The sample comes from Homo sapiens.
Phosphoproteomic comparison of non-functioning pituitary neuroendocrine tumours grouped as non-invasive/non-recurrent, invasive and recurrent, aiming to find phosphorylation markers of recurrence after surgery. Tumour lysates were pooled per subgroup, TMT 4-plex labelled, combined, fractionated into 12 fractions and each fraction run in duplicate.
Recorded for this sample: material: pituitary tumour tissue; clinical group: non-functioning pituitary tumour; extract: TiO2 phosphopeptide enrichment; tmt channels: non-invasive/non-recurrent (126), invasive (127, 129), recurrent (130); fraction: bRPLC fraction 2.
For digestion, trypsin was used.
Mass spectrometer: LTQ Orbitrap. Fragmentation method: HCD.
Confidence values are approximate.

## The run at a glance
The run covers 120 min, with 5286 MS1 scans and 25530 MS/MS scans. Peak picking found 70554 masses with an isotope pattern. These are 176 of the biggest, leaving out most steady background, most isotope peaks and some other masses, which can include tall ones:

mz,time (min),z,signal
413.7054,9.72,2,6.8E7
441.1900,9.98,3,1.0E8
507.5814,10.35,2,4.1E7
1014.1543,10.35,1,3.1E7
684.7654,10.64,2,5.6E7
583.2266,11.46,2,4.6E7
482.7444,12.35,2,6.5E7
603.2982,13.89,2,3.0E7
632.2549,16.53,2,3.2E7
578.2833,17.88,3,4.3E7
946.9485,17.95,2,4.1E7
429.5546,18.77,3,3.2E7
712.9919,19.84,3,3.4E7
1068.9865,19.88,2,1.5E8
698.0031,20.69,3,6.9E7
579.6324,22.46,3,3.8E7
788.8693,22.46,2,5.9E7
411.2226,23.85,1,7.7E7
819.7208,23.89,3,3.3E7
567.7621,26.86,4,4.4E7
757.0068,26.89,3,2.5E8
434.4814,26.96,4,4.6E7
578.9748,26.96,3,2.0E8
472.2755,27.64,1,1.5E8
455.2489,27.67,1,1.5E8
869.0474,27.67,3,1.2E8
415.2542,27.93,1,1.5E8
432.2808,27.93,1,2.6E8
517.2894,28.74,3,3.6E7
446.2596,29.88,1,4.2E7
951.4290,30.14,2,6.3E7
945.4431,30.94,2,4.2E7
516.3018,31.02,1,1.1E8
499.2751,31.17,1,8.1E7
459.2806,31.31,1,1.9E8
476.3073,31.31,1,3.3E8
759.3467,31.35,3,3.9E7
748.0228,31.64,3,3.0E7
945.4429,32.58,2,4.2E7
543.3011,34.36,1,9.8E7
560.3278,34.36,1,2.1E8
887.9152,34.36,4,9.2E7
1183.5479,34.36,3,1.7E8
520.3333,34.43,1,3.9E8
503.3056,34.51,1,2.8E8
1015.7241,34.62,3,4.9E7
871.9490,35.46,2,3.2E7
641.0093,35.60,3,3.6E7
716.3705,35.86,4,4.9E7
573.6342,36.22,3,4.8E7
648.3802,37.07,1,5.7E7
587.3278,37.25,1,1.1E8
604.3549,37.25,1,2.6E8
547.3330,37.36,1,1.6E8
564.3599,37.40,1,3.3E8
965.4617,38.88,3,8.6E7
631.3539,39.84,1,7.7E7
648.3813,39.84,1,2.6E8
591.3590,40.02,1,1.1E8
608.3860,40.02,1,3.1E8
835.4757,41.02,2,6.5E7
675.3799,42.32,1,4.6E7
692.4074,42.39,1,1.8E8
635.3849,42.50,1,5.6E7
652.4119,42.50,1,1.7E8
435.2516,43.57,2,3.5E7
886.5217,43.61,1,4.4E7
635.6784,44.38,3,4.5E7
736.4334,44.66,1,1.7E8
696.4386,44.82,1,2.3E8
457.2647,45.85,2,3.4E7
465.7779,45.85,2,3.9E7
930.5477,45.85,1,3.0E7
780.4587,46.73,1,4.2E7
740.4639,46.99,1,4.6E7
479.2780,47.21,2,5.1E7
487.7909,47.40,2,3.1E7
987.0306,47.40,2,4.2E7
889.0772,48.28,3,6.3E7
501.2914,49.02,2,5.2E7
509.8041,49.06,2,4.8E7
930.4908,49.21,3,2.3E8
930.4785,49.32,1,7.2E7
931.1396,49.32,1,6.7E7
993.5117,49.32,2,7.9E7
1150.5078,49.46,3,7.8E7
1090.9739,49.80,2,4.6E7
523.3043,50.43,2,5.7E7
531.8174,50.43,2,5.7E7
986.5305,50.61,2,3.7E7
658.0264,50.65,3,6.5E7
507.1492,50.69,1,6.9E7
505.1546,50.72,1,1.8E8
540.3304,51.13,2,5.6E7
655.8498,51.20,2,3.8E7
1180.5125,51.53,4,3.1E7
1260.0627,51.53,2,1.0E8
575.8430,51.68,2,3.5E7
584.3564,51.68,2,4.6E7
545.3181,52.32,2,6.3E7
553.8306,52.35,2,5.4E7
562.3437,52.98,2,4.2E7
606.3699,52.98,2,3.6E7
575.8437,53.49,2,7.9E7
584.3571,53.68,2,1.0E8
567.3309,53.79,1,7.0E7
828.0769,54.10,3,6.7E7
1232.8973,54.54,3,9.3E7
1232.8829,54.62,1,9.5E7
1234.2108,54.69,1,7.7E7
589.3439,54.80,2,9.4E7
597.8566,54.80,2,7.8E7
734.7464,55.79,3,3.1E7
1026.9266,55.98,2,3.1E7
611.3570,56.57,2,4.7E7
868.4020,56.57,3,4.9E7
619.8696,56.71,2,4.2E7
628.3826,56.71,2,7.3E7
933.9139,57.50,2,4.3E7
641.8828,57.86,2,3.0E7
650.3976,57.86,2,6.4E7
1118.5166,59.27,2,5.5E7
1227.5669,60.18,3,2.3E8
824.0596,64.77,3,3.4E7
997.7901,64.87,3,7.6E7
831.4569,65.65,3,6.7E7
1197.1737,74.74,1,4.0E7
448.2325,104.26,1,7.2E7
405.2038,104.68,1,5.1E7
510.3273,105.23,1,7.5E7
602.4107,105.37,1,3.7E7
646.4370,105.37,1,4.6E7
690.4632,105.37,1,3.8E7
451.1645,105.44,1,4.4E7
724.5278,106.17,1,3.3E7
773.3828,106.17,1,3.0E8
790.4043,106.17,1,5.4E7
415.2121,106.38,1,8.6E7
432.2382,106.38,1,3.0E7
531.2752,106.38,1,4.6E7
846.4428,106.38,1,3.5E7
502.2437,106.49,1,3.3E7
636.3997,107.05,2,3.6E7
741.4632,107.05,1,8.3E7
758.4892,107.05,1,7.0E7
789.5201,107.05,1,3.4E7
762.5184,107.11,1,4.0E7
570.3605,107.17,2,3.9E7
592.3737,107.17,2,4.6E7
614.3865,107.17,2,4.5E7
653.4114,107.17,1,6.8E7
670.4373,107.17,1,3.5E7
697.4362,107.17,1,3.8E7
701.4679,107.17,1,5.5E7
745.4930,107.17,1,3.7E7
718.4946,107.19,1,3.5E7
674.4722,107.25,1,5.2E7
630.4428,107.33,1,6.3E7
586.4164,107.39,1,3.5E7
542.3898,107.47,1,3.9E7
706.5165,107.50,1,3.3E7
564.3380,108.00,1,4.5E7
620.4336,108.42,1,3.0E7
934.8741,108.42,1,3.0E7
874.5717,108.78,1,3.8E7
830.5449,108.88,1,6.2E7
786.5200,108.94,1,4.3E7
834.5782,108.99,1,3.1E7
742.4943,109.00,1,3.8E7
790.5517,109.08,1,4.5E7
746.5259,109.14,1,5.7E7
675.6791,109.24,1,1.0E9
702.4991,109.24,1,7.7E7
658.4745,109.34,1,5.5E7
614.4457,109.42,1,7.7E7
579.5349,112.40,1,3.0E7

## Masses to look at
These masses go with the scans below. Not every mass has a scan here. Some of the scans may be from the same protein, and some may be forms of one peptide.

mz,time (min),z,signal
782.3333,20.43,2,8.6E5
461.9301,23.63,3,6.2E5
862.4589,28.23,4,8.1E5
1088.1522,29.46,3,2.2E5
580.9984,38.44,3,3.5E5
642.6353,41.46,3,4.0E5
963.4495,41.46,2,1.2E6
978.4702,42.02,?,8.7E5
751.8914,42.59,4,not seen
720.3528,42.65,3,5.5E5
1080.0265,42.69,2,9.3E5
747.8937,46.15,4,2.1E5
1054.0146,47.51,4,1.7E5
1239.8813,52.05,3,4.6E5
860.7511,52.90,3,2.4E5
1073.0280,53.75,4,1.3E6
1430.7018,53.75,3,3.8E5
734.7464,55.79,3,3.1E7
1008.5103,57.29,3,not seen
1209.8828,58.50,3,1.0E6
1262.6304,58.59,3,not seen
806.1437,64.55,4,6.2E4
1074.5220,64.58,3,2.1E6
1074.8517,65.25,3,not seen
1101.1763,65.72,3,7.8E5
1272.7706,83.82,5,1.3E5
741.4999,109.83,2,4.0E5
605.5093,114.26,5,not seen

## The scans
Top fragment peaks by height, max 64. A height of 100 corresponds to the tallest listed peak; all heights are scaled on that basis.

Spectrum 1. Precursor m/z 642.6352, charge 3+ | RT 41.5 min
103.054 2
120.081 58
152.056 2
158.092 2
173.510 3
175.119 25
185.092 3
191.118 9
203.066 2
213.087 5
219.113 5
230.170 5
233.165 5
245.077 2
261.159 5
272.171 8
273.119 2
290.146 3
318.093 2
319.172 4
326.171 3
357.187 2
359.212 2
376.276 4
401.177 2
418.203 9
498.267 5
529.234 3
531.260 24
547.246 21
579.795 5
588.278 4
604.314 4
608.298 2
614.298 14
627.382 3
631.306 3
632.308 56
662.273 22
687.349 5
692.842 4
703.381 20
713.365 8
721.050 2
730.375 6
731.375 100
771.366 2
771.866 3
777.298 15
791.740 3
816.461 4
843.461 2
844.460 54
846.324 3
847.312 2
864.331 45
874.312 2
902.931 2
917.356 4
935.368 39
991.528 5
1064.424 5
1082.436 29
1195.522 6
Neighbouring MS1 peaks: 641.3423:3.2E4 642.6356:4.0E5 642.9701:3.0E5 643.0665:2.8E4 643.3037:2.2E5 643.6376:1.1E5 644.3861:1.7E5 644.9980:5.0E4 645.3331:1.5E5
Peaks accounted for: 175.119 y1 +R, 290.146 y2 +D, 418.203 y3 +Q, 547.246 y4 +E, 662.273 y5 +D, 777.298 y6 +D, 864.331 y7 +S, 935.368 y8 +A, 1082.436 y9 +F, 1195.522 y10 +I, 359.212 b1 +[+229.1629]-E, 531.260 b3 +GD, 632.308 b4 +T, 731.375 b5 +V, 844.460 b6 +I, 991.528 b7 +F, 158.092 y1-NH3, 273.119 y2-NH3, 401.177 y3-NH3, 529.234 y4-H2O, 846.324 y7-H2O, 847.312 y7-NH3, 917.356 y8-H2O, 1064.424 y9-H2O, 614.298 b4-H2O, 713.365 b5-H2O, 604.314 a4, 703.381 a5, 816.461 a6, 191.118 int. FA-CO, 203.066 int. SD, 219.113 int. FA, 233.165 int. IF-CO, 245.077 int. DE, 261.159 int. IF, 318.093 int. SDD, 120.081 Imm-F, 230.170 tag ion
Candidate: [+229.1629]-EGDTVIFASDDEQDR
Assignment confidence: 99%
Protein: Calcium-dependent secretion activator 1 (CADPS, Q9ULU8) (or a close relative)

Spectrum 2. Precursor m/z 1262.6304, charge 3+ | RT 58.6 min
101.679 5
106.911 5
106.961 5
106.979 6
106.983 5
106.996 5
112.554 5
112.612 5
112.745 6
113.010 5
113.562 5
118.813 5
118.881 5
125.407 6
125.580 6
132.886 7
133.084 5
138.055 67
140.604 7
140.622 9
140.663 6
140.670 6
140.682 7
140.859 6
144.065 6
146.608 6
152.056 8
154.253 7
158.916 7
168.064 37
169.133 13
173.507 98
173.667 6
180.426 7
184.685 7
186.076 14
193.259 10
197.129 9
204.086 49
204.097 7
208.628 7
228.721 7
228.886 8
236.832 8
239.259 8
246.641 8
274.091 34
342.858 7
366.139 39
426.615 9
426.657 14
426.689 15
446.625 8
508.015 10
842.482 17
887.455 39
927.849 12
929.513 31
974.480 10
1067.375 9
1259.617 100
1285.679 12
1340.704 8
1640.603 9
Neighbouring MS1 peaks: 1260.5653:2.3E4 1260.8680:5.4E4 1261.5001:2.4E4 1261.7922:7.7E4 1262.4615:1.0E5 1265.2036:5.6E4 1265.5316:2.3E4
Peaks accounted for: 887.455 y9, 974.480 y10 +S, 1259.617 y13 +PST, 842.482 b6, 929.513 b7 +S, 1285.679 b11
Candidate: [+229.1629]-VGLVEDSPSTAGDGDDSPVVSLTVPSTSPPSSSGLSR
Assignment confidence: 60%
Protein: Phosphofurin acidic cluster sorting protein 1 (PACS1, Q6VY07), if the peptide is right

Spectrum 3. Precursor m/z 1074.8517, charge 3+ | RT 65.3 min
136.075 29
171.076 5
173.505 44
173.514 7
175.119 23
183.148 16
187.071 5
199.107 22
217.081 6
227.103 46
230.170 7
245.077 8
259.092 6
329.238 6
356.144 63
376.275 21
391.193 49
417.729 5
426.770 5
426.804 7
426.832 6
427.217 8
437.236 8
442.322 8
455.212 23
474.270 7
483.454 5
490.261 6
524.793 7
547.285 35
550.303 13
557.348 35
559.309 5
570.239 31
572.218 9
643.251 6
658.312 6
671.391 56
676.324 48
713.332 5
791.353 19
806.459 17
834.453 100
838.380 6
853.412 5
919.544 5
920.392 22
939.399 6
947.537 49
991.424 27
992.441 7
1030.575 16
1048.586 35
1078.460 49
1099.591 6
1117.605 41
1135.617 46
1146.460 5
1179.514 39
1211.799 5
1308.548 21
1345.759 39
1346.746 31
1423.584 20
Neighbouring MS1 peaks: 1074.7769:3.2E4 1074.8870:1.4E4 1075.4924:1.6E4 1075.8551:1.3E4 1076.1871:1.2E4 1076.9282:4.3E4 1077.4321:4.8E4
Peaks accounted for: 175.119 y1 +R, 391.193 y3 +SQ[+0.9840], 490.261 y4 +V, 547.285 y5 +G, 676.324 y6 +E, 791.353 y7 +D, 920.392 y8 +E, 991.424 y9 +A, 1078.460 y10 +S, 1179.514 y11 +T, 1308.548 y12 +E, 1423.584 y13 +D, 939.399 y17²⁺, 329.238 b1 +[+229.1629]-V, 442.322 b2 +L, 557.348 b3 +D, 671.391 b4 +N, 834.453 b5 +Y, 947.537 b6 +L, 1048.586 b7 +T, 1135.617 b8 +S, 1345.759 b10 +PL, 658.312 y6-H2O, 1030.575 b7-H2O, 1117.605 b8-H2O, 806.459 a5, 919.544 a6, 187.071 int. EG, 199.107 int. PE-CO, 217.081 int. SQ[+0.9840], 227.103 int. PE, 245.077 int. DE, 259.092 int. EE, 356.144 int. PEE, 437.236 int. PLPE, 455.212 int. PEEV, 570.239 int. PEEVD, 136.075 Imm-Y, 230.170 tag ion
Candidate: [+229.1629]-VLDNYLTSPLPEEVDETSAEDEGVSQ[+0.9840]R
Assignment confidence: 98%
Protein: Chloride intracellular channel protein 1 (CLIC1, O00299)

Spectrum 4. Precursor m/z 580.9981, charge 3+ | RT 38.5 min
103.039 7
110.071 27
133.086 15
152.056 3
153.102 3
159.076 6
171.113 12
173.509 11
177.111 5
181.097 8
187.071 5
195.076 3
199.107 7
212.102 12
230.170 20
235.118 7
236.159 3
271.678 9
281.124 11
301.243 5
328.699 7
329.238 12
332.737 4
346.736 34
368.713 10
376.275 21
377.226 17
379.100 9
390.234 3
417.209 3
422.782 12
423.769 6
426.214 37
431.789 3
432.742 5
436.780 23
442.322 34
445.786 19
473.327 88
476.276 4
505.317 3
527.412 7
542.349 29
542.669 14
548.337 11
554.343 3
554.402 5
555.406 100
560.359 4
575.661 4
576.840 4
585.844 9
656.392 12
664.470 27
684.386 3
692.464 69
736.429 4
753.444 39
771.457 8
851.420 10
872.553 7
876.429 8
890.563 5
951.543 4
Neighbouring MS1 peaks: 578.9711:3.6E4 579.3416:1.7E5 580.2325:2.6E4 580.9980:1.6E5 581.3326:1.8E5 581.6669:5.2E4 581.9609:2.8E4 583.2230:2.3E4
Peaks accounted for: 376.275 y1 +K[+229.1629], 473.327 y2 +P, 851.420 y5 +PNS[+79.9663], 426.214 y5²⁺, 329.238 b1 +[+229.1629]-V, 442.322 b2 +I, 555.406 b3 +L, 692.464 b4 +H, 346.736 b4²⁺, 890.563 b6 +PT, 445.786 b6²⁺, 542.349 y3-H3PO4, 271.678 y3-H3PO4²⁺, 656.392 y4-H3PO4, 328.699 y4-H3PO4²⁺, 753.444 y5-H3PO4, 377.226 y5-H3PO4²⁺, 417.209 y5-H2O²⁺, 951.543 y7-H3PO4, 476.276 y7-H3PO4²⁺, 872.553 b6-H2O, 436.780 b6-H2O²⁺, 585.844 b9-H3PO4²⁺, 301.243 a1, 527.412 a3, 664.470 a4, 548.337 precursor-H3PO4³⁺, 171.113 int. PT-CO, 181.097 int. PT-H2O, 199.107 int. PT, 212.102 int. PN, 235.118 int. HP, 379.100 int. PNS[+79.9663], 110.071 Imm-H, 230.170 tag ion
Candidate: [+229.1629]-VILHPTPNS[+79.9663]PK[+229.1629]
Assignment confidence: 99%
Protein: Calcium-dependent secretion activator 1 (CADPS, Q9ULU8)

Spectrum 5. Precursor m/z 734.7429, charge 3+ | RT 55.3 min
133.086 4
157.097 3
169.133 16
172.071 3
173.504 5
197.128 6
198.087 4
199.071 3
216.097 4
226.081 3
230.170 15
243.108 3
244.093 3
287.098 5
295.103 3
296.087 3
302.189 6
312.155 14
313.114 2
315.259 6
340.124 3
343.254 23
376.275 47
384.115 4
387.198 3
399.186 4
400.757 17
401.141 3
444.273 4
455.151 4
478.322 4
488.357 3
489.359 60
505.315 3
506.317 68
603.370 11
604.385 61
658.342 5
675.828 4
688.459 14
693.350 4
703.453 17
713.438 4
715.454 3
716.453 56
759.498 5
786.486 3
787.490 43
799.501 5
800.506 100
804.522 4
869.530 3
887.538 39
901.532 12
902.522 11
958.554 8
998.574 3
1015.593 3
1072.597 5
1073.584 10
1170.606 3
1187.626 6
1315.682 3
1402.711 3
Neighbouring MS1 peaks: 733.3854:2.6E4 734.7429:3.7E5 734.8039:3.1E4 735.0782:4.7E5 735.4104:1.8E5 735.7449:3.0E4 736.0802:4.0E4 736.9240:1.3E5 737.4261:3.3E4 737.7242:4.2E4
Peaks accounted for: 376.275 y1 +K[+229.1629], 489.359 y2 +I, 604.385 y3 +D, 703.453 y4 +V, 800.506 y5 +P, 400.757 y5²⁺, 887.538 y6 +S, 444.273 y6²⁺, 1015.593 y7 +Q, 343.254 b1 +[+229.1629]-L, 506.317 b2 +Y, 603.370 b3 +P, 716.453 b4 +I, 787.490 b5 +A, 901.532 b6 +N, 958.554 b7 +G, 1072.597 b8 +N, 1187.626 b9 +N[+0.9840], 1315.682 b10 +Q, 1402.711 b11 +S, 869.530 y6-H2O, 998.574 y7-NH3, 1170.606 b9-NH3, 315.259 a1, 478.322 a2, 688.459 a4, 759.498 a5, 169.133 int. PV-CO, 172.071 int. NG, 197.128 int. PV, 198.087 int. QS-H2O, 216.097 int. QS, 243.108 int. ANG, 244.093 int. N[+0.9840]Q, 287.098 int. GNN[+0.9840], 312.155 int. PVD, 399.186 int. SPVD, 401.141 int. NGNN[+0.9840], 230.170 tag ion
Candidate: [+229.1629]-LYPIANGNN[+0.9840]QSPVDIK[+229.1629]
Assignment confidence: 50%
Also possible: [+229.1629]-LYPIANGN[+0.9840]NQSPVDIK[+229.1629] 45%
Protein: Carbonic anhydrase 1 (CA1, P00915)

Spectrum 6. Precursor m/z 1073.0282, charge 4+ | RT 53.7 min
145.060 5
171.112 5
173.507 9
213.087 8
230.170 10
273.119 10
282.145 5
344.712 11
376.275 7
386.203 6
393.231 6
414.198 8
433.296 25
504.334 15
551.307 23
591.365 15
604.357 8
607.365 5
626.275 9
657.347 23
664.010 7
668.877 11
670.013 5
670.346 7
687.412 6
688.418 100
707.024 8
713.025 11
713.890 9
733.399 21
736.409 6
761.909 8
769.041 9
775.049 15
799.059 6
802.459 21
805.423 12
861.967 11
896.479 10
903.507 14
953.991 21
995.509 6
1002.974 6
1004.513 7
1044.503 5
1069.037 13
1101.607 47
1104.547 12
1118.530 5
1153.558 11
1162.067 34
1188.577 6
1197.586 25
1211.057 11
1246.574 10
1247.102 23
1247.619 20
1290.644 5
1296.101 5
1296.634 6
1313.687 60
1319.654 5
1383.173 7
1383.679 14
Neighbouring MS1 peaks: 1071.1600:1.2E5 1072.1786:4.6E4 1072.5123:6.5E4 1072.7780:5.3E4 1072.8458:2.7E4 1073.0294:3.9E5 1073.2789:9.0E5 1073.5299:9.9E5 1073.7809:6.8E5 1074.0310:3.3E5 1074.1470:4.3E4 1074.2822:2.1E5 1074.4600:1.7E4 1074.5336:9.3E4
Peaks accounted for: 376.275 y1 +K[+229.1629], 433.296 y2 +G, 504.334 y3 +A, 591.365 y4 +S, 688.418 y5 +P, 344.712 y5²⁺, 802.459 y6 +N, 903.507 y7 +T, 1101.607 y9 +PT, 551.307 y9²⁺, 1313.687 y11 +PD, 657.347 y11²⁺, 713.890 y12²⁺ +L, 393.231 b1 +[+229.1629]-Y, 607.365 b3 +TL, 736.409 b4 +E, 604.357 b6²⁺ +NK[+229.1629], 668.877 b7²⁺ +E, 733.399 b8²⁺ +E, 761.909 b9²⁺ +G, 805.423 b10²⁺ +S, 861.967 b11²⁺ +L, 1002.974 b13²⁺ +S[+79.9663]D, 1211.057 b17²⁺, 1246.574 b18²⁺ +A, 1296.101 b19²⁺ +V, 896.479 b12-H3PO4²⁺, 953.991 b13-H3PO4²⁺, 1004.513 b14-H3PO4²⁺, 1044.503 b14-H2O²⁺, 1069.037 b15-H3PO4²⁺, 1104.547 b16-H3PO4²⁺, 1162.067 b17-H3PO4²⁺, 1197.586 b18-H3PO4²⁺, 1290.644 b20-H3PO4²⁺, 1383.173 b22-H3PO4²⁺, 145.060 int. GS, 171.112 int. AV, 213.087 int. PD, 273.119 int. SGQ, 386.203 int. SGQL, 414.198 int. PTTN, 626.275 int. PDPTTN, 230.170 tag ion, 1383.679 b22-H3PO4²⁺ iso1
Candidate: [+229.1629]-YTLENK[+229.1629]EEGSLS[+79.9663]DTEADAVSGQLPDPTTNPSAGK[+229.1629]
Assignment confidence: 95%
Protein: Leucine-rich repeat-containing protein 47 (LRRC47, Q8N1G4)

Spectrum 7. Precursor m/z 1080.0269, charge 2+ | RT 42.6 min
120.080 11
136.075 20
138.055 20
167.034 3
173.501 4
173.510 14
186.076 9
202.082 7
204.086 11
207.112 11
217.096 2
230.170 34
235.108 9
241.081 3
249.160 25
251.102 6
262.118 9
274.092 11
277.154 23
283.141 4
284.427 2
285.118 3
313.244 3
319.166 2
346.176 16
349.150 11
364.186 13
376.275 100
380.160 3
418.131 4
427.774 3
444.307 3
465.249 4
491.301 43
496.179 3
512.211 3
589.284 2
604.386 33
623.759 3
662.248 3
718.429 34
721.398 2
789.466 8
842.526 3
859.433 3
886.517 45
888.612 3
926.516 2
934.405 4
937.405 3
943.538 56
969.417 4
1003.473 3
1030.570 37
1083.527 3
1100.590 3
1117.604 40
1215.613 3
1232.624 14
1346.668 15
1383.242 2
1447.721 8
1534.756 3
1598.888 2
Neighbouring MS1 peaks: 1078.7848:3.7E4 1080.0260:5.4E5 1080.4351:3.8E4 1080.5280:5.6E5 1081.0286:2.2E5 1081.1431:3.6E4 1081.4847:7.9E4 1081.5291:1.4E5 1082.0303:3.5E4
Peaks accounted for: 376.275 y1 +K[+229.1629], 491.301 y2 +D, 604.386 y3 +L, 718.429 y4 +N, 789.466 y5 +A, 886.517 y6 +P, 943.538 y7 +G, 1030.570 y8 +S, 1117.604 y9 +S, 1232.624 y10 +D, 1346.668 y11 +N, 1447.721 y12 +T, 1534.756 y13 +S, 277.154 b2 +IY, 364.186 b3 +S, 926.516 y7-NH3, 1215.613 y10-NH3, 346.176 b3-H2O, 249.160 a2, 202.082 int. NS, 207.112 int. SF-CO, 217.096 int. SF-H2O, 235.108 int. SF, 251.102 int. YS, 262.118 int. FN, 283.141 int. PAN, 349.150 int. SFN, 512.211 int. YSFN, 120.080 Imm-F, 136.075 Imm-Y, 230.170 tag ion
Candidate: IYSFNSTNDSSGPANLDK[+229.1629]
Assignment confidence: 99%
Protein: ATP-dependent RNA helicase DHX29 (DHX29, Q7Z478)

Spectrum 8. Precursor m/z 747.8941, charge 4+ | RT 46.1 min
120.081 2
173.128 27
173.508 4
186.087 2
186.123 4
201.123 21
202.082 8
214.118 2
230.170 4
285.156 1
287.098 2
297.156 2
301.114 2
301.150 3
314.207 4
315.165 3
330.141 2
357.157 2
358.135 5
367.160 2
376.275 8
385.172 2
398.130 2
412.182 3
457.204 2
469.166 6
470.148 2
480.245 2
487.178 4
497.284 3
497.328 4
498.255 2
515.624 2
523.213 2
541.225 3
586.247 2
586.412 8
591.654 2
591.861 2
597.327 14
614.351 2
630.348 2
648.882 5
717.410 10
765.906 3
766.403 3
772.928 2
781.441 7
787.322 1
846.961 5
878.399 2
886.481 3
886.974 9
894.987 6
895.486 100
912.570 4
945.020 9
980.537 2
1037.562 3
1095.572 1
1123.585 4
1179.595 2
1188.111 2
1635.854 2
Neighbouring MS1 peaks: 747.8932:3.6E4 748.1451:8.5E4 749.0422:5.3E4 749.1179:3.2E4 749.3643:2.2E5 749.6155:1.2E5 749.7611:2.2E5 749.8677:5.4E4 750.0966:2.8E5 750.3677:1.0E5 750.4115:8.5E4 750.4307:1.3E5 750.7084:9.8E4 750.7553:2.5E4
Peaks accounted for: 376.275 y1 +K[+229.1629], 586.412 y3 +PL, 912.570 y6 +PTQ, 591.861 y8²⁺ +NR, 648.882 y9²⁺ +N, 717.410 y10²⁺ +H, 781.441 y11²⁺ +Q, 846.961 y12²⁺ +M, 895.486 y13²⁺ +P, 597.327 y13³⁺, 945.020 y14²⁺ +V, 630.348 y14³⁺, 980.537 y15²⁺ +A, 1037.562 y16²⁺ +N, 1123.585 y18²⁺ +GD, 1188.111 y19²⁺ +E, 201.123 b2 +SL, 314.207 b3 +L, 614.351 b6 +SNV, 772.928 y11-NH3²⁺, 886.481 y13-H2O²⁺, 886.974 y13-NH3²⁺, 1179.595 y19-NH3²⁺, 498.255 b5-NH3, 173.128 a2, 186.087 int. NA, 186.123 int. NV-CO, 202.082 int. SN, 214.118 int. NV, 285.156 int. NAV, 287.098 int. GDN, 297.156 int. LSN-H2O, 301.114 int. DNA, 301.150 int. SNV, 315.165 int. LSN, 357.157 int. PMQ, 358.135 int. GDNA, 230.170 tag ion
Candidate: SLLSNVEGDNAVPMQHNNRPTQPLK[+229.1629]
Assignment confidence: 99%
Protein: Carbonic anhydrase 1 (CA1, P00915)

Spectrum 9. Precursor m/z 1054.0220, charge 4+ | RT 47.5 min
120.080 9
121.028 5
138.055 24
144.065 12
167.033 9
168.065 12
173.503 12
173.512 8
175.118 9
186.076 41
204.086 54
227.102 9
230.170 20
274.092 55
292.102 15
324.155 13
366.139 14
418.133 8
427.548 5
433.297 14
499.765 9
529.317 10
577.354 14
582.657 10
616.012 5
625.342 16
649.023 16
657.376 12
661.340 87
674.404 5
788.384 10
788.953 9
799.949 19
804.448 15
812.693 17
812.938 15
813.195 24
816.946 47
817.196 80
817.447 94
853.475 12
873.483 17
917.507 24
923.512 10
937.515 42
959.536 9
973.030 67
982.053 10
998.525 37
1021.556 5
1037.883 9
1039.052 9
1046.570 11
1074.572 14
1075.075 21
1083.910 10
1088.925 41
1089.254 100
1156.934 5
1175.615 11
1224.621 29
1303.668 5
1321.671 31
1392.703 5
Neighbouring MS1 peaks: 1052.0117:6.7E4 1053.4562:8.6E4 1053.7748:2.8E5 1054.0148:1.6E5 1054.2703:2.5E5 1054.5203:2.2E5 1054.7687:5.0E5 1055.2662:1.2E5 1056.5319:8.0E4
Peaks accounted for: 175.118 y1 +R, 788.384 y6, 998.525 y8 +PI, 499.765 y8²⁺, 1224.621 y10 +PE, 1321.671 y11 +P, 661.340 y11²⁺, 1392.703 y12 +A, 577.354 b3 +[+229.1629]-LYA, 674.404 b4 +P, 799.949 b10²⁺, 873.483 b11²⁺ +F, 582.657 b11³⁺, 937.515 b12²⁺ +Q, 625.342 b12³⁺, 973.030 b13²⁺ +A, 649.023 b13³⁺, 1021.556 b14²⁺ +P, 1303.668 y11-H2O, 138.055 oxonium HexNAc fragment, 144.065 oxonium HexNAc fragment, 168.065 oxonium HexNAc-2H2O, 186.076 oxonium HexNAc-H2O, 204.086 oxonium HexNAc, 274.092 oxonium NeuAc-H2O, 292.102 oxonium NeuAc, 366.139 oxonium HexHexNAc, 1156.934 Y1³⁺, 227.102 int. PE, 324.155 int. PPE, 120.080 Imm-F, 230.170 tag ion
Candidate: [+229.1629]-LYAPT[+947.3230]HK[+229.1629]EAEFQAPPEPIQQEVER
Assignment confidence: 90%
Protein: Golgi integral membrane protein 4 (GOLIM4, O00461)

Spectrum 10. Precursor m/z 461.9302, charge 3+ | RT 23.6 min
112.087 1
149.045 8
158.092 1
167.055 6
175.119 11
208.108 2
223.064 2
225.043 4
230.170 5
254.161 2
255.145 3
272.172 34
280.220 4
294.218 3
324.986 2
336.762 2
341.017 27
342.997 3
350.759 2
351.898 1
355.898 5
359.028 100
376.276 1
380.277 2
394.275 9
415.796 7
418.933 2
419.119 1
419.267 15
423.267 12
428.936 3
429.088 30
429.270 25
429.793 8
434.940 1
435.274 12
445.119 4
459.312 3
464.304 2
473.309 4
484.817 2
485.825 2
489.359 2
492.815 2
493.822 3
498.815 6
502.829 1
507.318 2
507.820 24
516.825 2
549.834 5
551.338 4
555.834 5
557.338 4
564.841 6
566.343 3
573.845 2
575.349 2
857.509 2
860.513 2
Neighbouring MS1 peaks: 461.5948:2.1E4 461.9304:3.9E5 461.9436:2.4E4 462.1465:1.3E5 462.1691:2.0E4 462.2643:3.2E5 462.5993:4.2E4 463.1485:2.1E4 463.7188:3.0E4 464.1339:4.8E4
Peaks accounted for: 175.119 y1 +R, 272.172 y2 +P, 294.218 b1²⁺ +[+229.1629]-K[+229.1629], 350.759 b2²⁺ +L, 394.275 b3²⁺ +S, 429.793 b4²⁺ +A, 473.309 b5²⁺ +S, 158.092 y1-NH3, 254.161 y2-H2O, 255.145 y2-NH3, 464.304 b5-H2O²⁺, 507.820 b6-H3PO4²⁺, 429.270 precursor-H3PO4³⁺, 112.087 Imm-R-NH3, 230.170 tag ion
Candidate: [+229.1629]-K[+229.1629]LSASS[+79.9663]PR
Assignment confidence: 95%
Protein: Zinc finger MYND domain-containing protein 11 (ZMYND11, Q15326)

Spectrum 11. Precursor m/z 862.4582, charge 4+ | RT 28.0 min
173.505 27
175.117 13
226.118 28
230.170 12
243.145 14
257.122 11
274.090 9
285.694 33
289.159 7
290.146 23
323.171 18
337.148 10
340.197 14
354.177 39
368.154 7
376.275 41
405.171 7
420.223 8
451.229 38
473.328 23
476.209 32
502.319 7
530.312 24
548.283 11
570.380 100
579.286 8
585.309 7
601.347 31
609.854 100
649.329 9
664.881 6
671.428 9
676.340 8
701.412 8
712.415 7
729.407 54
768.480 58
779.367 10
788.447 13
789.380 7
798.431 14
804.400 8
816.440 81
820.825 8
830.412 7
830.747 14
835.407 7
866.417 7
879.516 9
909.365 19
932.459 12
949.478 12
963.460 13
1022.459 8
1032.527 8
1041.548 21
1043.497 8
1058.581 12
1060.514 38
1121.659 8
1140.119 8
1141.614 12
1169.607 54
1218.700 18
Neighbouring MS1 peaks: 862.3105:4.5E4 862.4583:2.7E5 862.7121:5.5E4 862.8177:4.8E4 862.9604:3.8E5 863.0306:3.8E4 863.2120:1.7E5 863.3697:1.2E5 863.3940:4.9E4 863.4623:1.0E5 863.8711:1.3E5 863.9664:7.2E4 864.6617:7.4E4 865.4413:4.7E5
Peaks accounted for: 376.275 y1 +K[+229.1629], 473.328 y2 +P, 570.380 y3 +P, 285.694 y3²⁺, 671.428 y4 +T, 768.480 y5 +P, 1121.659 y8 +PQQ, 1218.700 y9 +P, 609.854 y9²⁺, 530.312 b4, 601.347 b5 +A, 729.407 b6 +Q, 816.440 b7 +S, 1041.548 b9 +PQ, 1169.607 b10 +Q, 879.516 y6-NH3, 664.881 y10-H2O²⁺, 798.431 b7-H2O, 502.319 a4, 701.412 a6, 788.447 a7, 1141.614 a10, 226.118 int. PQ, 257.122 int. QQ, 323.171 int. QPP, 354.177 int. PQQ, 420.223 int. QPPP, 451.229 int. PQQP, 548.283 int. PQQPP, 579.286 int. PPQQQ, 649.329 int. PPQQPT, 676.340 int. PPPQQQ, 230.170 tag ion
Candidate: [+229.1629]-GSGVAQSPQQPPPQQQQQQPPQQPTPPK[+229.1629]
Assignment confidence: 90%
Protein: Phosphofurin acidic cluster sorting protein 1 (PACS1, Q6VY07)

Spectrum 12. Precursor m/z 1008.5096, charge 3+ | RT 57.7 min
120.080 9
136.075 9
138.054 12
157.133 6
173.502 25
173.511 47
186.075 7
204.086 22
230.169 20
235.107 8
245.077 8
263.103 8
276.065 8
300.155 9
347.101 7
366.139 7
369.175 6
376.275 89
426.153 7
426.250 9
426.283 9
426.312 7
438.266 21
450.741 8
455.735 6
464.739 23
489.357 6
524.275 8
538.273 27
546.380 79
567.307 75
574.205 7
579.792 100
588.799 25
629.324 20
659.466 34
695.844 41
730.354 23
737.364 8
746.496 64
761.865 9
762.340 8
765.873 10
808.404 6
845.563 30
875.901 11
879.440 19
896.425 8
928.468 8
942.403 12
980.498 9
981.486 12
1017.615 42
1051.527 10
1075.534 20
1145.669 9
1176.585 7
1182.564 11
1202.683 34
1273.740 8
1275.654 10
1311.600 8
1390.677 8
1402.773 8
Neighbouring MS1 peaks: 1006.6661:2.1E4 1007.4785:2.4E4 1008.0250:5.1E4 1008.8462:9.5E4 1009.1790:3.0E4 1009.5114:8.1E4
Peaks accounted for: 376.275 y1 +K[+229.1629], 489.357 y2 +I, 546.380 y3 +G, 659.466 y4 +I, 746.496 y5 +S, 845.563 y6 +V, 1017.615 y8 +GD, 1145.669 y9 +Q, 1202.683 y10 +G, 1273.740 y11 +A, 1402.773 y12 +E, 438.266 b2 +[+229.1629]-AH, 567.307 b3 +E, 928.468 b6 +PTY, 464.739 b6²⁺, 1075.534 b7 +F, 538.273 b7²⁺, 1176.585 b8 +T, 588.799 b8²⁺, 1275.654 b9 +V, 1390.677 b10 +D, 695.844 b10²⁺, 875.901 b13²⁺ +C[+57.0215]AE, 455.735 b6-H2O²⁺, 579.792 b8-H2O²⁺, 629.324 b9-H2O²⁺, 276.065 int. DC[+57.0215], 347.101 int. DC[+57.0215]A, 120.080 Imm-F, 136.075 Imm-Y, 230.169 tag ion
Candidate: [+229.1629]-AHEPTYFTVDC[+57.0215]AEAGQGDVSIGIK[+229.1629]
Assignment confidence: 99%
Protein: Filamin-A (FLNA, P21333)

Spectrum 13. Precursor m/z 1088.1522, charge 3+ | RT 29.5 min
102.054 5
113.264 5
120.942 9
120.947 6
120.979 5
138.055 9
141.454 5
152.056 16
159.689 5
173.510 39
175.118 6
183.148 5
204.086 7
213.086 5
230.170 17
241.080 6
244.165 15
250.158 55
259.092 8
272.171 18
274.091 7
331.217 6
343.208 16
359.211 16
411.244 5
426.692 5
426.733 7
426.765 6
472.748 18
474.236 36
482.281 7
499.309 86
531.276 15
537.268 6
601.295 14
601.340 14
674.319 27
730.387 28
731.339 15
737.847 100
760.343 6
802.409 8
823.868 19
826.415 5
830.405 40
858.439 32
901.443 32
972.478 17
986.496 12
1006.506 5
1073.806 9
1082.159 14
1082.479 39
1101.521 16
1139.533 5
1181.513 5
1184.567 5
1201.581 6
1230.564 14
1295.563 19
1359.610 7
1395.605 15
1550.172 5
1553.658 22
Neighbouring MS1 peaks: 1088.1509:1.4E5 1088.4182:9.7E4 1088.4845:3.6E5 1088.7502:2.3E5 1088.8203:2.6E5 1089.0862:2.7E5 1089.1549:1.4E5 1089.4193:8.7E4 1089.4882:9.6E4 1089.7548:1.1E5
Peaks accounted for: 175.118 y1 +R, 272.171 y2 +P, 499.309 y4 +AR, 250.158 y4²⁺, 472.748 y9²⁺, 537.268 y10²⁺ +E, 1201.581 y11 +Q, 601.295 y11²⁺, 737.847 y14²⁺ +SGE, 823.868 y16²⁺ +GD, 1181.513 y22²⁺, 359.211 b1 +[+229.1629]-E, 474.236 b2 +D, 674.319 b4 +AE, 731.339 b5 +G, 830.405 b6 +V, 901.443 b7 +A, 972.478 b8 +A, 1101.521 b9 +E, 1230.564 b10 +E, 1359.610 b11 +E, 411.244 y3-NH3, 482.281 y4-NH3, 826.415 y8-NH3, 1184.567 y11-NH3, 331.217 a1, 802.409 a6, 1082.479 precursor-NH3³⁺, 241.080 int. EE-H2O, 259.092 int. EE, 102.054 Imm-E, 230.170 tag ion
Candidate: [+229.1629]-EDAEGVAAEEEQEGDSGEQETGATDARPR
Assignment confidence: 99%
Protein: DnaJ homolog subfamily C member 1 (DNAJC1, Q96KC8)

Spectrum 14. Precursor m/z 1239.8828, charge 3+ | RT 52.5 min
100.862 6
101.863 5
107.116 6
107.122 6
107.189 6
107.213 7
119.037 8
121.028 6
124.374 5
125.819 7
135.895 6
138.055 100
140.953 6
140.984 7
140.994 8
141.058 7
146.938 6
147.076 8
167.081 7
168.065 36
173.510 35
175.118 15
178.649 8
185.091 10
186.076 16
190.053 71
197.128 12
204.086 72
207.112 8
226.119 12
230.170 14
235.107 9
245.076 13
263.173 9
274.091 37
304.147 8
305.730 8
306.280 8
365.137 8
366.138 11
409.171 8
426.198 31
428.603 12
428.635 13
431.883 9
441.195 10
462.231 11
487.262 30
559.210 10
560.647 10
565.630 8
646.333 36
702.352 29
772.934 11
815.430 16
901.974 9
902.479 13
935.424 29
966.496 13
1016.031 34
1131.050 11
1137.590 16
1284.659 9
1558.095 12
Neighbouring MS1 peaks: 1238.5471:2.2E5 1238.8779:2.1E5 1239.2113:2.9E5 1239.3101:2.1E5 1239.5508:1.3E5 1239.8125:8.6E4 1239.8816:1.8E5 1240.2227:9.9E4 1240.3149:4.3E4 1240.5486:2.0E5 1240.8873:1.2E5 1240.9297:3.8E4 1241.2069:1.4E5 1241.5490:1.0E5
Peaks accounted for: 175.118 y1 +R, 487.262 y5, 702.352 y8 +GSA, 815.430 y9 +L, 772.934 y14²⁺, 901.974 y16²⁺ +EE, 966.496 y17²⁺ +E, 1016.031 y18²⁺ +V, 190.053 b1 +[+42.0106]-M[+15.9949], 230.170 tag ion, 902.479 y16²⁺ iso1
Candidate: [+42.0106]-M[+15.9949]LDPS[+79.9663]SSEEESDEIVEEESGK[+229.1629]EVLGSAPSGAR
Assignment confidence: 30%
Also possible: [+42.0106]-M[+15.9949]LDPSSSEEES[+79.9663]DEIVEEESGK[+229.1629]EVLGSAPSGAR 25%; [+42.0106]-M[+15.9949]LDPSSS[+79.9663]EEESDEIVEEESGK[+229.1629]EVLGSAPSGAR 15%; [+42.0106]-M[+15.9949]LDPSS[+79.9663]SEEESDEIVEEESGK[+229.1629]EVLGSAPSGAR 15%
Protein: Calcium-dependent secretion activator 1 (CADPS, Q9ULU8)

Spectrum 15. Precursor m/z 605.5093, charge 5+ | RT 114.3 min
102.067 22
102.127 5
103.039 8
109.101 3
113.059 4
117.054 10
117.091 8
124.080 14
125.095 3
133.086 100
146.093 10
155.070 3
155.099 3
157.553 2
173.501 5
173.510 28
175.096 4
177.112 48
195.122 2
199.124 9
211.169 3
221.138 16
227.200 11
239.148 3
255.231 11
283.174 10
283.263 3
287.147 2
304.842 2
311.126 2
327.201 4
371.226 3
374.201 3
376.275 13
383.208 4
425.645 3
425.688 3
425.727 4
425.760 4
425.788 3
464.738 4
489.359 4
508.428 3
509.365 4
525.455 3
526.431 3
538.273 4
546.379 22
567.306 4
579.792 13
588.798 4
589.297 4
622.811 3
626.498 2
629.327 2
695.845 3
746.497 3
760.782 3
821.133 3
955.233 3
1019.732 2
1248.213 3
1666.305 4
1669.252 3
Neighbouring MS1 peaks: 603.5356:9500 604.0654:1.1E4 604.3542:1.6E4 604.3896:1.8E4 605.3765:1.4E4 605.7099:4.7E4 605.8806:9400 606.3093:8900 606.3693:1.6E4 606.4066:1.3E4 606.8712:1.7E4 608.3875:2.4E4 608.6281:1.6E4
The same neutral mass as scan 12, at another charge, but 57 min later. Shared peaks include that scan's b6²⁺, b7²⁺, b8²⁺, b10²⁺, y1, y2, y3 and y5.
Peaks accounted for: 376.275 y1 +K[+229.1629], 489.359 y2 +I, 546.379 y3 +G, 746.497 y5 +SI, 567.306 b3 +[+229.1629]-AHE, 383.208 b5²⁺ +PT, 464.738 b6²⁺ +Y, 538.273 b7²⁺ +F, 588.798 b8²⁺ +T, 695.845 b10²⁺ +VD, 374.201 b5-H2O²⁺, 579.792 b8-H2O²⁺, 629.327 b9-H2O²⁺, 589.297 b8²⁺ iso1
Candidate: [+229.1629]-AHEPTYFTVDC[+57.0215]AEAGQGDVSIGIK[+229.1629]
Assignment confidence: 90%
Protein: Filamin-A (FLNA, P21333)

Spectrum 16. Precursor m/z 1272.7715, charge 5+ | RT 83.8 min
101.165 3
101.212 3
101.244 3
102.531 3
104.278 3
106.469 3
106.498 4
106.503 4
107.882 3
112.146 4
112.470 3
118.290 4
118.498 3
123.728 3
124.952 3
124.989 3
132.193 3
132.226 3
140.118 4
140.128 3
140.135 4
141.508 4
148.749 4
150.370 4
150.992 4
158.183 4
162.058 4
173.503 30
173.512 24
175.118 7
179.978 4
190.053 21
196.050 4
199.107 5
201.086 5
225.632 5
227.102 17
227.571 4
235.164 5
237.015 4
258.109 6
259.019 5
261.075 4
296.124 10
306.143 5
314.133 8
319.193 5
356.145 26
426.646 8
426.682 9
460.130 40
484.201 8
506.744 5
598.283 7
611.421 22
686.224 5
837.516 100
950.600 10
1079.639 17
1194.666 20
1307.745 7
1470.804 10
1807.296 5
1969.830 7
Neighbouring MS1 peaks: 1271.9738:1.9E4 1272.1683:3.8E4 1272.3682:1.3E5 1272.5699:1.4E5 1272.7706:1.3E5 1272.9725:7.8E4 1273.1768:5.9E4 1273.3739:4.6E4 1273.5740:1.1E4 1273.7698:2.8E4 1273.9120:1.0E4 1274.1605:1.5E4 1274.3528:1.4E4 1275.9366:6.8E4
Peaks accounted for: no assignments
Candidate: unassigned

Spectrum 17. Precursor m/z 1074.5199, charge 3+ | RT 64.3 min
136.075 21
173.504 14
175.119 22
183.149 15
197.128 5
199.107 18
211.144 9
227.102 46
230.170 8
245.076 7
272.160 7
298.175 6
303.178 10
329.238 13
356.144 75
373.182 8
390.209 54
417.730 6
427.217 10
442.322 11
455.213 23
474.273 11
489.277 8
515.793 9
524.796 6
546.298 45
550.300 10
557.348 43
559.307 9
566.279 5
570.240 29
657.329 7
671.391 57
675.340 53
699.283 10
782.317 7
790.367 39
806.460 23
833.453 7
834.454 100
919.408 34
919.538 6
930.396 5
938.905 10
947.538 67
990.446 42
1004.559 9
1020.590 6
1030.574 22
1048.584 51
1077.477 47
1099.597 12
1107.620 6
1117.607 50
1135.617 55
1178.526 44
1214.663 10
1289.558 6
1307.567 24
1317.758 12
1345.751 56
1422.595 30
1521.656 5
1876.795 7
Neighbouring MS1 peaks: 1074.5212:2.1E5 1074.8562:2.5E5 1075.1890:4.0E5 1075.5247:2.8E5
Compared with scan 3, the neutral mass is about 1.00 Da lighter. Shared peaks include that scan's b3, b4, b5, b6, b7, b8, b10 and y1. Moved by the same mass: scan 3's y4 to 489.277, y5 to 546.298, y6 to 675.340, y7 to 790.367, y8 to 919.408.
Peaks accounted for: 175.119 y1 +R, 303.178 y2 +Q, 390.209 y3 +S, 489.277 y4 +V, 546.298 y5 +G, 675.340 y6 +E, 790.367 y7 +D, 919.408 y8 +E, 990.446 y9 +A, 1077.477 y10 +S, 1178.526 y11 +T, 1307.567 y12 +E, 1422.595 y13 +D, 1521.656 y14 +V, 1876.795 y17 +PEE, 938.905 y17²⁺, 329.238 b1 +[+229.1629]-V, 442.322 b2 +L, 557.348 b3 +D, 671.391 b4 +N, 834.454 b5 +Y, 947.538 b6 +L, 1048.584 b7 +T, 1135.617 b8 +S, 1345.751 b10 +PL, 373.182 y3-NH3, 657.329 y6-H2O, 1289.558 y12-H2O, 930.396 y17-NH3²⁺, 1030.574 b7-H2O, 1117.607 b8-H2O, 1214.663 b9-H2O, 806.460 a5, 919.538 a6, 1020.590 a7, 1107.620 a8, 1317.758 a10, 183.149 int. PL-CO, 199.107 int. PE-CO, 211.144 int. PL, 227.102 int. PE, 245.076 int. DE, 298.175 int. SPL, 356.144 int. PEE, 455.213 int. PEEV, 566.279 int. PLPEE, 570.240 int. PEEVD, 699.283 int. PEEVDE, 136.075 Imm-Y, 230.170 tag ion
Candidate: [+229.1629]-VLDNYLTSPLPEEVDETSAEDEGVSQR
Assignment confidence: 99%
Protein: Chloride intracellular channel protein 1 (CLIC1, O00299)

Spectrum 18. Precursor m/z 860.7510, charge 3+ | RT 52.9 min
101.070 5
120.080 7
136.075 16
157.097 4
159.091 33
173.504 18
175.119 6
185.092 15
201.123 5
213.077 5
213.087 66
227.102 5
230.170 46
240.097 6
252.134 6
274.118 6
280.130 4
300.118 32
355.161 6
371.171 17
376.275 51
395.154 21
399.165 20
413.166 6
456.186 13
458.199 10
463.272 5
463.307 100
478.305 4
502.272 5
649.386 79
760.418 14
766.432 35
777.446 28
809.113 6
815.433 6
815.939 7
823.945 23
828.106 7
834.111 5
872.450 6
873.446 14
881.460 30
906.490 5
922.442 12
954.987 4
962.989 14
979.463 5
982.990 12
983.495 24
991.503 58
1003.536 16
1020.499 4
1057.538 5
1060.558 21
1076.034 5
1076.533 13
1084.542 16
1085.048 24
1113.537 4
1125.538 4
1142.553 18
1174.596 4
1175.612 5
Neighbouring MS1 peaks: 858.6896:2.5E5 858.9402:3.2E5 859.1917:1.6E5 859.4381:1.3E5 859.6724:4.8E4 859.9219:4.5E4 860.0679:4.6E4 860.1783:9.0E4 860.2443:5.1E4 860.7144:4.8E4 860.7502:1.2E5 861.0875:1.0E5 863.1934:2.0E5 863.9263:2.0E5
Peaks accounted for: 376.275 y1 +K[+229.1629], 463.307 y2 +S, 649.386 y3 +W, 777.446 y4 +Q, 906.490 y5 +E, 1003.536 y6 +P, 502.272 y6²⁺, 1060.558 y7 +G, 1174.596 y8 +N, 766.432 y9²⁺ +K[+229.1629], 823.945 y10²⁺ +D, 881.460 y11²⁺ +D, 962.989 y12²⁺ +Y, 991.503 y13²⁺ +G, 1084.542 y14²⁺ +W, 413.166 b4, 760.418 y4-NH3, 815.433 y10-NH3²⁺, 872.450 y11-H2O²⁺, 982.990 y13-NH3²⁺, 1076.034 y14-NH3²⁺, 280.130 b3-H2O, 395.154 b4-H2O, 157.097 int. SP-CO, 185.092 int. SP, 213.087 int. PD, 227.102 int. PE, 274.118 int. WS, 300.118 int. SPD, 355.161 int. PEQ, 399.165 int. PDW, 456.186 int. PDWG, 101.070 Imm-Q, 136.075 Imm-Y, 159.091 Imm-W, 230.170 tag ion, 815.939 y10-NH3²⁺ iso1, 983.495 y13-NH3²⁺ iso1, 1076.533 y14-NH3²⁺ iso1, 1085.048 y14²⁺ iso1
Candidate: [+42.0106]-ASPDWGYDDK[+229.1629]NGPEQWSK[+229.1629]
Assignment confidence: 99%
Protein: Carbonic anhydrase 1 (CA1, P00915)

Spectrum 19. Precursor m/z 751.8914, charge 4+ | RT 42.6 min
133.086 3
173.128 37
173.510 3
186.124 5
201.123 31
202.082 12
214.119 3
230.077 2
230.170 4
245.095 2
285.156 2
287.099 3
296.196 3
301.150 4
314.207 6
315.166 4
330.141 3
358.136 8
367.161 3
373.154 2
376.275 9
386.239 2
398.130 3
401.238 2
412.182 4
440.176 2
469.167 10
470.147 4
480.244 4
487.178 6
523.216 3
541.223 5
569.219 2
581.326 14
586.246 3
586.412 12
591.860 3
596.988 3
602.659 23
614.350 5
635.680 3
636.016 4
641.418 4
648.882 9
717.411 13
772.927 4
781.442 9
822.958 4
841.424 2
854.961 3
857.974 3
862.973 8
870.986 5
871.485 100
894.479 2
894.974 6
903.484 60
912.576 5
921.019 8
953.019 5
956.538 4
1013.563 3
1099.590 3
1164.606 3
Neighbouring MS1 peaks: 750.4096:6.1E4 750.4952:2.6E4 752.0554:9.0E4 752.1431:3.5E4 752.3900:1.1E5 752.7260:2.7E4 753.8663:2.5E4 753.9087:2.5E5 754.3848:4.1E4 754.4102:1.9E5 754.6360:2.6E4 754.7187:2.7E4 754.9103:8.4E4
Relative to scan 8, this peptide measures about 15.99 Da heavier. Shared peaks include scan 8's b6, y1, y3, y6, y8²⁺, y9²⁺, y10²⁺ and y11²⁺. Shifted by that mass, divided by the ion's charge: that scan's y12²⁺ to 854.961, y13²⁺ to 903.484, y13³⁺ to 602.659, y14²⁺ to 953.019, y14³⁺ to 635.680.
Peaks accounted for: 376.275 y1 +K[+229.1629], 586.412 y3 +PL, 912.576 y6 +PTQ, 591.860 y8²⁺ +NR, 648.882 y9²⁺ +N, 717.411 y10²⁺ +H, 781.442 y11²⁺ +Q, 854.961 y12²⁺ +M[+15.9949], 903.484 y13²⁺ +P, 602.659 y13³⁺, 953.019 y14²⁺ +V, 635.680 y14³⁺, 201.123 b2 +SL, 314.207 b3 +L, 401.238 b4 +S, 614.350 b6 +NV, 772.927 y11-NH3²⁺, 822.958 y12-CH4SO²⁺, 871.485 y13-CH4SO²⁺, 894.479 y13-H2O²⁺, 894.974 y13-NH3²⁺, 921.019 y14-CH4SO²⁺, 296.196 b3-H2O, 173.128 a2, 186.124 int. NV-CO, 202.082 int. SN, 214.119 int. NV, 230.077 int. DN, 245.095 int. PM[+15.9949], 285.156 int. NAV, 287.099 int. GDN, 301.150 int. SNV, 315.166 int. LSN, 358.136 int. GDNA, 373.154 int. PM[+15.9949]Q, 230.170 tag ion, 636.016 y14³⁺ iso1
Candidate: SLLSNVEGDNAVPM[+15.9949]QHNNRPTQPLK[+229.1629]
Assignment confidence: 95%
Protein: Carbonic anhydrase 1 (CA1, P00915)

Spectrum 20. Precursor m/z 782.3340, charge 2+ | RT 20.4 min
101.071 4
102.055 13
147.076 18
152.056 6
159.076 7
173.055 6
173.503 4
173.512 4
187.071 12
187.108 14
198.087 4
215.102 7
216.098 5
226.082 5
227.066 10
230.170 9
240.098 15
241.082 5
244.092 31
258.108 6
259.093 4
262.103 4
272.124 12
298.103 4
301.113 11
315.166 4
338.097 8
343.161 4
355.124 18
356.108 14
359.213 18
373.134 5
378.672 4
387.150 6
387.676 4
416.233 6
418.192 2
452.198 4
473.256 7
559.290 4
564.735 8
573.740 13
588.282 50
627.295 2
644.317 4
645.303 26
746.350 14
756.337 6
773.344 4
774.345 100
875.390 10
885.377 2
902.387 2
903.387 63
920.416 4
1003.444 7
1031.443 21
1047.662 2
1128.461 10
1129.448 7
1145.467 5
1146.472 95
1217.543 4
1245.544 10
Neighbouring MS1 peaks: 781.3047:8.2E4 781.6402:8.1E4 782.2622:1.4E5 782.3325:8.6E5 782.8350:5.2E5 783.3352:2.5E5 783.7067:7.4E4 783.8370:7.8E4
Peaks accounted for: 147.076 y2 +AG, 262.103 y3 +D, 418.192 y5 +VG, 359.213 b1 +[+229.1629]-E, 416.233 b2 +G, 473.256 b3 +G, 588.282 b4 +D, 645.303 b5 +G, 774.345 b6 +E, 903.387 b7 +E, 1031.443 b8 +Q, 1146.472 b9 +D, 1245.544 b10 +V, 244.092 y3-H2O, 301.113 y4-H2O, 627.295 b5-H2O, 756.337 b6-H2O, 885.377 b7-H2O, 1128.461 b9-H2O, 1129.448 b9-NH3, 746.350 a6, 875.390 a7, 1003.444 a8, 1217.543 a10, 159.076 int. GE-CO, 173.055 int. GD, 187.071 int. GE, 187.108 int. DV-CO, 215.102 int. DV, 240.098 int. EQ-H2O, 241.082 int. EE-H2O, 258.108 int. EQ, 259.093 int. EE, 272.124 int. DVG, 343.161 int. QDV, 355.124 int. EQD-H2O, 373.134 int. EQD, 387.150 int. EEQ, 101.071 Imm-Q, 102.055 Imm-E, 230.170 tag ion
Candidate: [+229.1629]-EGGDGEEQDVGDAG
Assignment confidence: 99%
Protein: Leucine-rich repeat-containing protein 47 (LRRC47, Q8N1G4)

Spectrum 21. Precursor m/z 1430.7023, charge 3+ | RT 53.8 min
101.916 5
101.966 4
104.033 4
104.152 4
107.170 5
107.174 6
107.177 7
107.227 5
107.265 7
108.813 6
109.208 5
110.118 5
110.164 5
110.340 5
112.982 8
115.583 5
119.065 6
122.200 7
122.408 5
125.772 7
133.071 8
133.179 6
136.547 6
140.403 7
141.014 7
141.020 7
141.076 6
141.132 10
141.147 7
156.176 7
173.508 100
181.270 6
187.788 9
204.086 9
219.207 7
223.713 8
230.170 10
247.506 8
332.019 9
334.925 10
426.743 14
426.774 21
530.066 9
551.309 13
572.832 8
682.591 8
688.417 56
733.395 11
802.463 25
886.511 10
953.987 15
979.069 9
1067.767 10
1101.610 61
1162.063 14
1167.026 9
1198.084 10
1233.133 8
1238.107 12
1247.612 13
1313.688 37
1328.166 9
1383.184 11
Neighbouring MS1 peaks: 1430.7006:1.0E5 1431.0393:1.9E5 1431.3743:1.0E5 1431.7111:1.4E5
Peaks accounted for: 688.417 y5, 802.463 y6 +N, 1101.610 y9 +PTT, 551.309 y9²⁺, 1313.688 y11 +PD, 733.395 b8²⁺, 953.987 b13-H3PO4²⁺, 1162.063 b17-H3PO4²⁺, 1383.184 b22-H3PO4²⁺, 230.170 tag ion
Candidate: [+229.1629]-YTLENK[+229.1629]EEGS[+79.9663]LSDTEADAVSGQLPDPTTNPSAGK[+229.1629] via the M+1 peak
Assignment confidence: 25%
Also possible: [+229.1629]-YTLENK[+229.1629]EEGSLS[+79.9663]DTEADAVSGQLPDPTTNPSAGK[+229.1629] via the M+1 peak 25%; [+229.1629]-YT[+79.9663]LENK[+229.1629]EEGSLSDTEADAVSGQLPDPTTNPSAGK[+229.1629] via the M+1 peak 5%
Protein: Leucine-rich repeat-containing protein 47 (LRRC47, Q8N1G4), if the peptide is right

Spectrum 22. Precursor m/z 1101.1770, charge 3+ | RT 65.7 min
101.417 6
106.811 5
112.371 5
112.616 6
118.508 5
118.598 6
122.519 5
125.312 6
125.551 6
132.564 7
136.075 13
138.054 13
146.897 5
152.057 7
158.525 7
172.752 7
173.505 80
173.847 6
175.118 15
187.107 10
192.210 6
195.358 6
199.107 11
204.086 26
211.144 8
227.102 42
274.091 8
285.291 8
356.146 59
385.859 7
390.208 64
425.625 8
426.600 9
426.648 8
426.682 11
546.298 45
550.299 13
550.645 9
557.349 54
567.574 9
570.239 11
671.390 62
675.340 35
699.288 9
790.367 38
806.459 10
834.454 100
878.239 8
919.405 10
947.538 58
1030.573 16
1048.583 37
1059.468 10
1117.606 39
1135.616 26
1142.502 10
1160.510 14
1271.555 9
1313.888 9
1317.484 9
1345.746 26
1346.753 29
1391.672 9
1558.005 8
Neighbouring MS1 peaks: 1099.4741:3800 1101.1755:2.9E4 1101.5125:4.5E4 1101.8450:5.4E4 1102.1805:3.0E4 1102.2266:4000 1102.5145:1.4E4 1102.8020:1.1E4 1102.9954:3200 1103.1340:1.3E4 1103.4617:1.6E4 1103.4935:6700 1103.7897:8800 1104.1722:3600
Relative to scan 17, the neutral mass is about 79.97 Da heavier. Shared peaks include scan 17's b8, b10, y1, y3, y5, y6, y7 and y8.
Peaks accounted for: 175.118 y1 +R, 390.208 y3 +SQ, 546.298 y5 +GV, 675.340 y6 +E, 790.367 y7 +D, 919.405 y8 +E, 557.349 b3 +[+229.1629]-VLD, 671.390 b4 +N, 834.454 b5 +Y, 947.538 b6 +L, 1048.583 b7 +T, 1135.616 b8 +S, 1345.746 b10 +PL, 1059.468 y10-H3PO4, 1160.510 y11-H3PO4, 1030.573 b7-H2O, 1117.606 b8-H2O, 806.459 a5, 187.107 int. VS, 199.107 int. PE-CO, 211.144 int. PL, 227.102 int. PE, 356.146 int. PEE, 570.239 int. PEEVD, 136.075 Imm-Y, 1346.753 b10 iso1
Candidate: [+229.1629]-VLDNYLTSPLPEEVDETS[+79.9663]AEDEGVSQR
Assignment confidence: 90%
Also possible: [+229.1629]-VLDNYLTSPLPEEVDET[+79.9663]SAEDEGVSQR 10%
Protein: Chloride intracellular channel protein 1 (CLIC1, O00299)

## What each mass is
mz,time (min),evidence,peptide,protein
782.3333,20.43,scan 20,[+229.1629]-EGGDGEEQDVGDAG,LRRC47
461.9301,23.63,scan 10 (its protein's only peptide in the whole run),[+229.1629]-K[+229.1629]LSASS[+79.9663]PR,ZMYND11 (rests on one peptide)
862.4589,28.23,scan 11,[+229.1629]-GSGVAQSPQQPPPQQQQQQPPQQPTPPK[+229.1629],PACS1
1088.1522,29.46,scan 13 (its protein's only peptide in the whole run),[+229.1629]-EDAEGVAAEEEQEGDSGEQETGATDARPR,DNAJC1 (rests on one peptide)
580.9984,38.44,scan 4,[+229.1629]-VILHPTPNS[+79.9663]PK[+229.1629],CADPS
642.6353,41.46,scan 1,[+229.1629]-EGDTVIFASDDEQDR,CADPS (or a close relative)
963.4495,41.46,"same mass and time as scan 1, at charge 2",[+229.1629]-EGDTVIFASDDEQDR,CADPS (or a close relative)
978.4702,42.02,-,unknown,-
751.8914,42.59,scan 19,SLLSNVEGDNAVPM[+15.9949]QHNNRPTQPLK[+229.1629],CA1
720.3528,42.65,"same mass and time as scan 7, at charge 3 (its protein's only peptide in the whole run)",IYSFNSTNDSSGPANLDK[+229.1629],DHX29 (rests on one peptide)
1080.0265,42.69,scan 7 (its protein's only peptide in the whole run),IYSFNSTNDSSGPANLDK[+229.1629],DHX29 (rests on one peptide)
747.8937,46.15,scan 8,SLLSNVEGDNAVPMQHNNRPTQPLK[+229.1629],CA1
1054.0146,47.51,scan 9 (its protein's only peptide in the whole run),[+229.1629]-LYAPT[+947.3230]HK[+229.1629]EAEFQAPPEPIQQEVER,GOLIM4 (rests on one peptide)
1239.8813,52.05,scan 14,[+42.0106]-M[+15.9949]LDPS[+79.9663]SSEEESDEIVEEESGK[+229.1629]EVLGSAPSGAR (site uncertain),CADPS
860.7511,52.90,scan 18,[+42.0106]-ASPDWGYDDK[+229.1629]NGPEQWSK[+229.1629],CA1
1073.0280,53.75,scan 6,[+229.1629]-YTLENK[+229.1629]EEGSLS[+79.9663]DTEADAVSGQLPDPTTNPSAGK[+229.1629],LRRC47
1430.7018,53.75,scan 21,[+229.1629]-YTLENK[+229.1629]EEGS[+79.9663]LSDTEADAVSGQLPDPTTNPSAGK[+229.1629] via the M+1 peak (only a guess),"LRRC47, if the peptide is right"
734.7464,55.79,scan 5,[+229.1629]-LYPIANGNN[+0.9840]QSPVDIK[+229.1629] (site uncertain),CA1
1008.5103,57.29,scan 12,[+229.1629]-AHEPTYFTVDC[+57.0215]AEAGQGDVSIGIK[+229.1629],FLNA
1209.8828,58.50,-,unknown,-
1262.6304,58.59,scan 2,[+229.1629]-VGLVEDSPSTAGDGDDSPVVSLTVPSTSPPSSSGLSR (uncertain),"PACS1, if the peptide is right"
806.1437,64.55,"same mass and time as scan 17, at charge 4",[+229.1629]-VLDNYLTSPLPEEVDETSAEDEGVSQR,CLIC1
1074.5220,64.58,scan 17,[+229.1629]-VLDNYLTSPLPEEVDETSAEDEGVSQR,CLIC1
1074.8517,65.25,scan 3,[+229.1629]-VLDNYLTSPLPEEVDETSAEDEGVSQ[+0.9840]R,CLIC1
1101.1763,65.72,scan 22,[+229.1629]-VLDNYLTSPLPEEVDETS[+79.9663]AEDEGVSQR (site uncertain),CLIC1
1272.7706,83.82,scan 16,unknown,-
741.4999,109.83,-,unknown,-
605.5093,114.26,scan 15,[+229.1629]-AHEPTYFTVDC[+57.0215]AEAGQGDVSIGIK[+229.1629],FLNA

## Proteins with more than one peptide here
- Scans 1, 4 and 14: 3 peptides of Calcium-dependent secretion activator 1 (CADPS, Q9ULU8). These scans cover residues 1-32, 480-490 and 598-612 of its 1353 residues. 1 of the peptides could also come from a close relative.
- Scans 5, 8, 18 and 19: 3 peptides of Carbonic anhydrase 1 (CA1, P00915). These scans cover residues 2-35 and 229-253 of its 261 residues.
- Scans 6 and 20: 2 peptides of Leucine-rich repeat-containing protein 47 (LRRC47, Q8N1G4). These scans cover residues 292-305 and 509-542 of its 583 residues. Scan 21 may belong here too.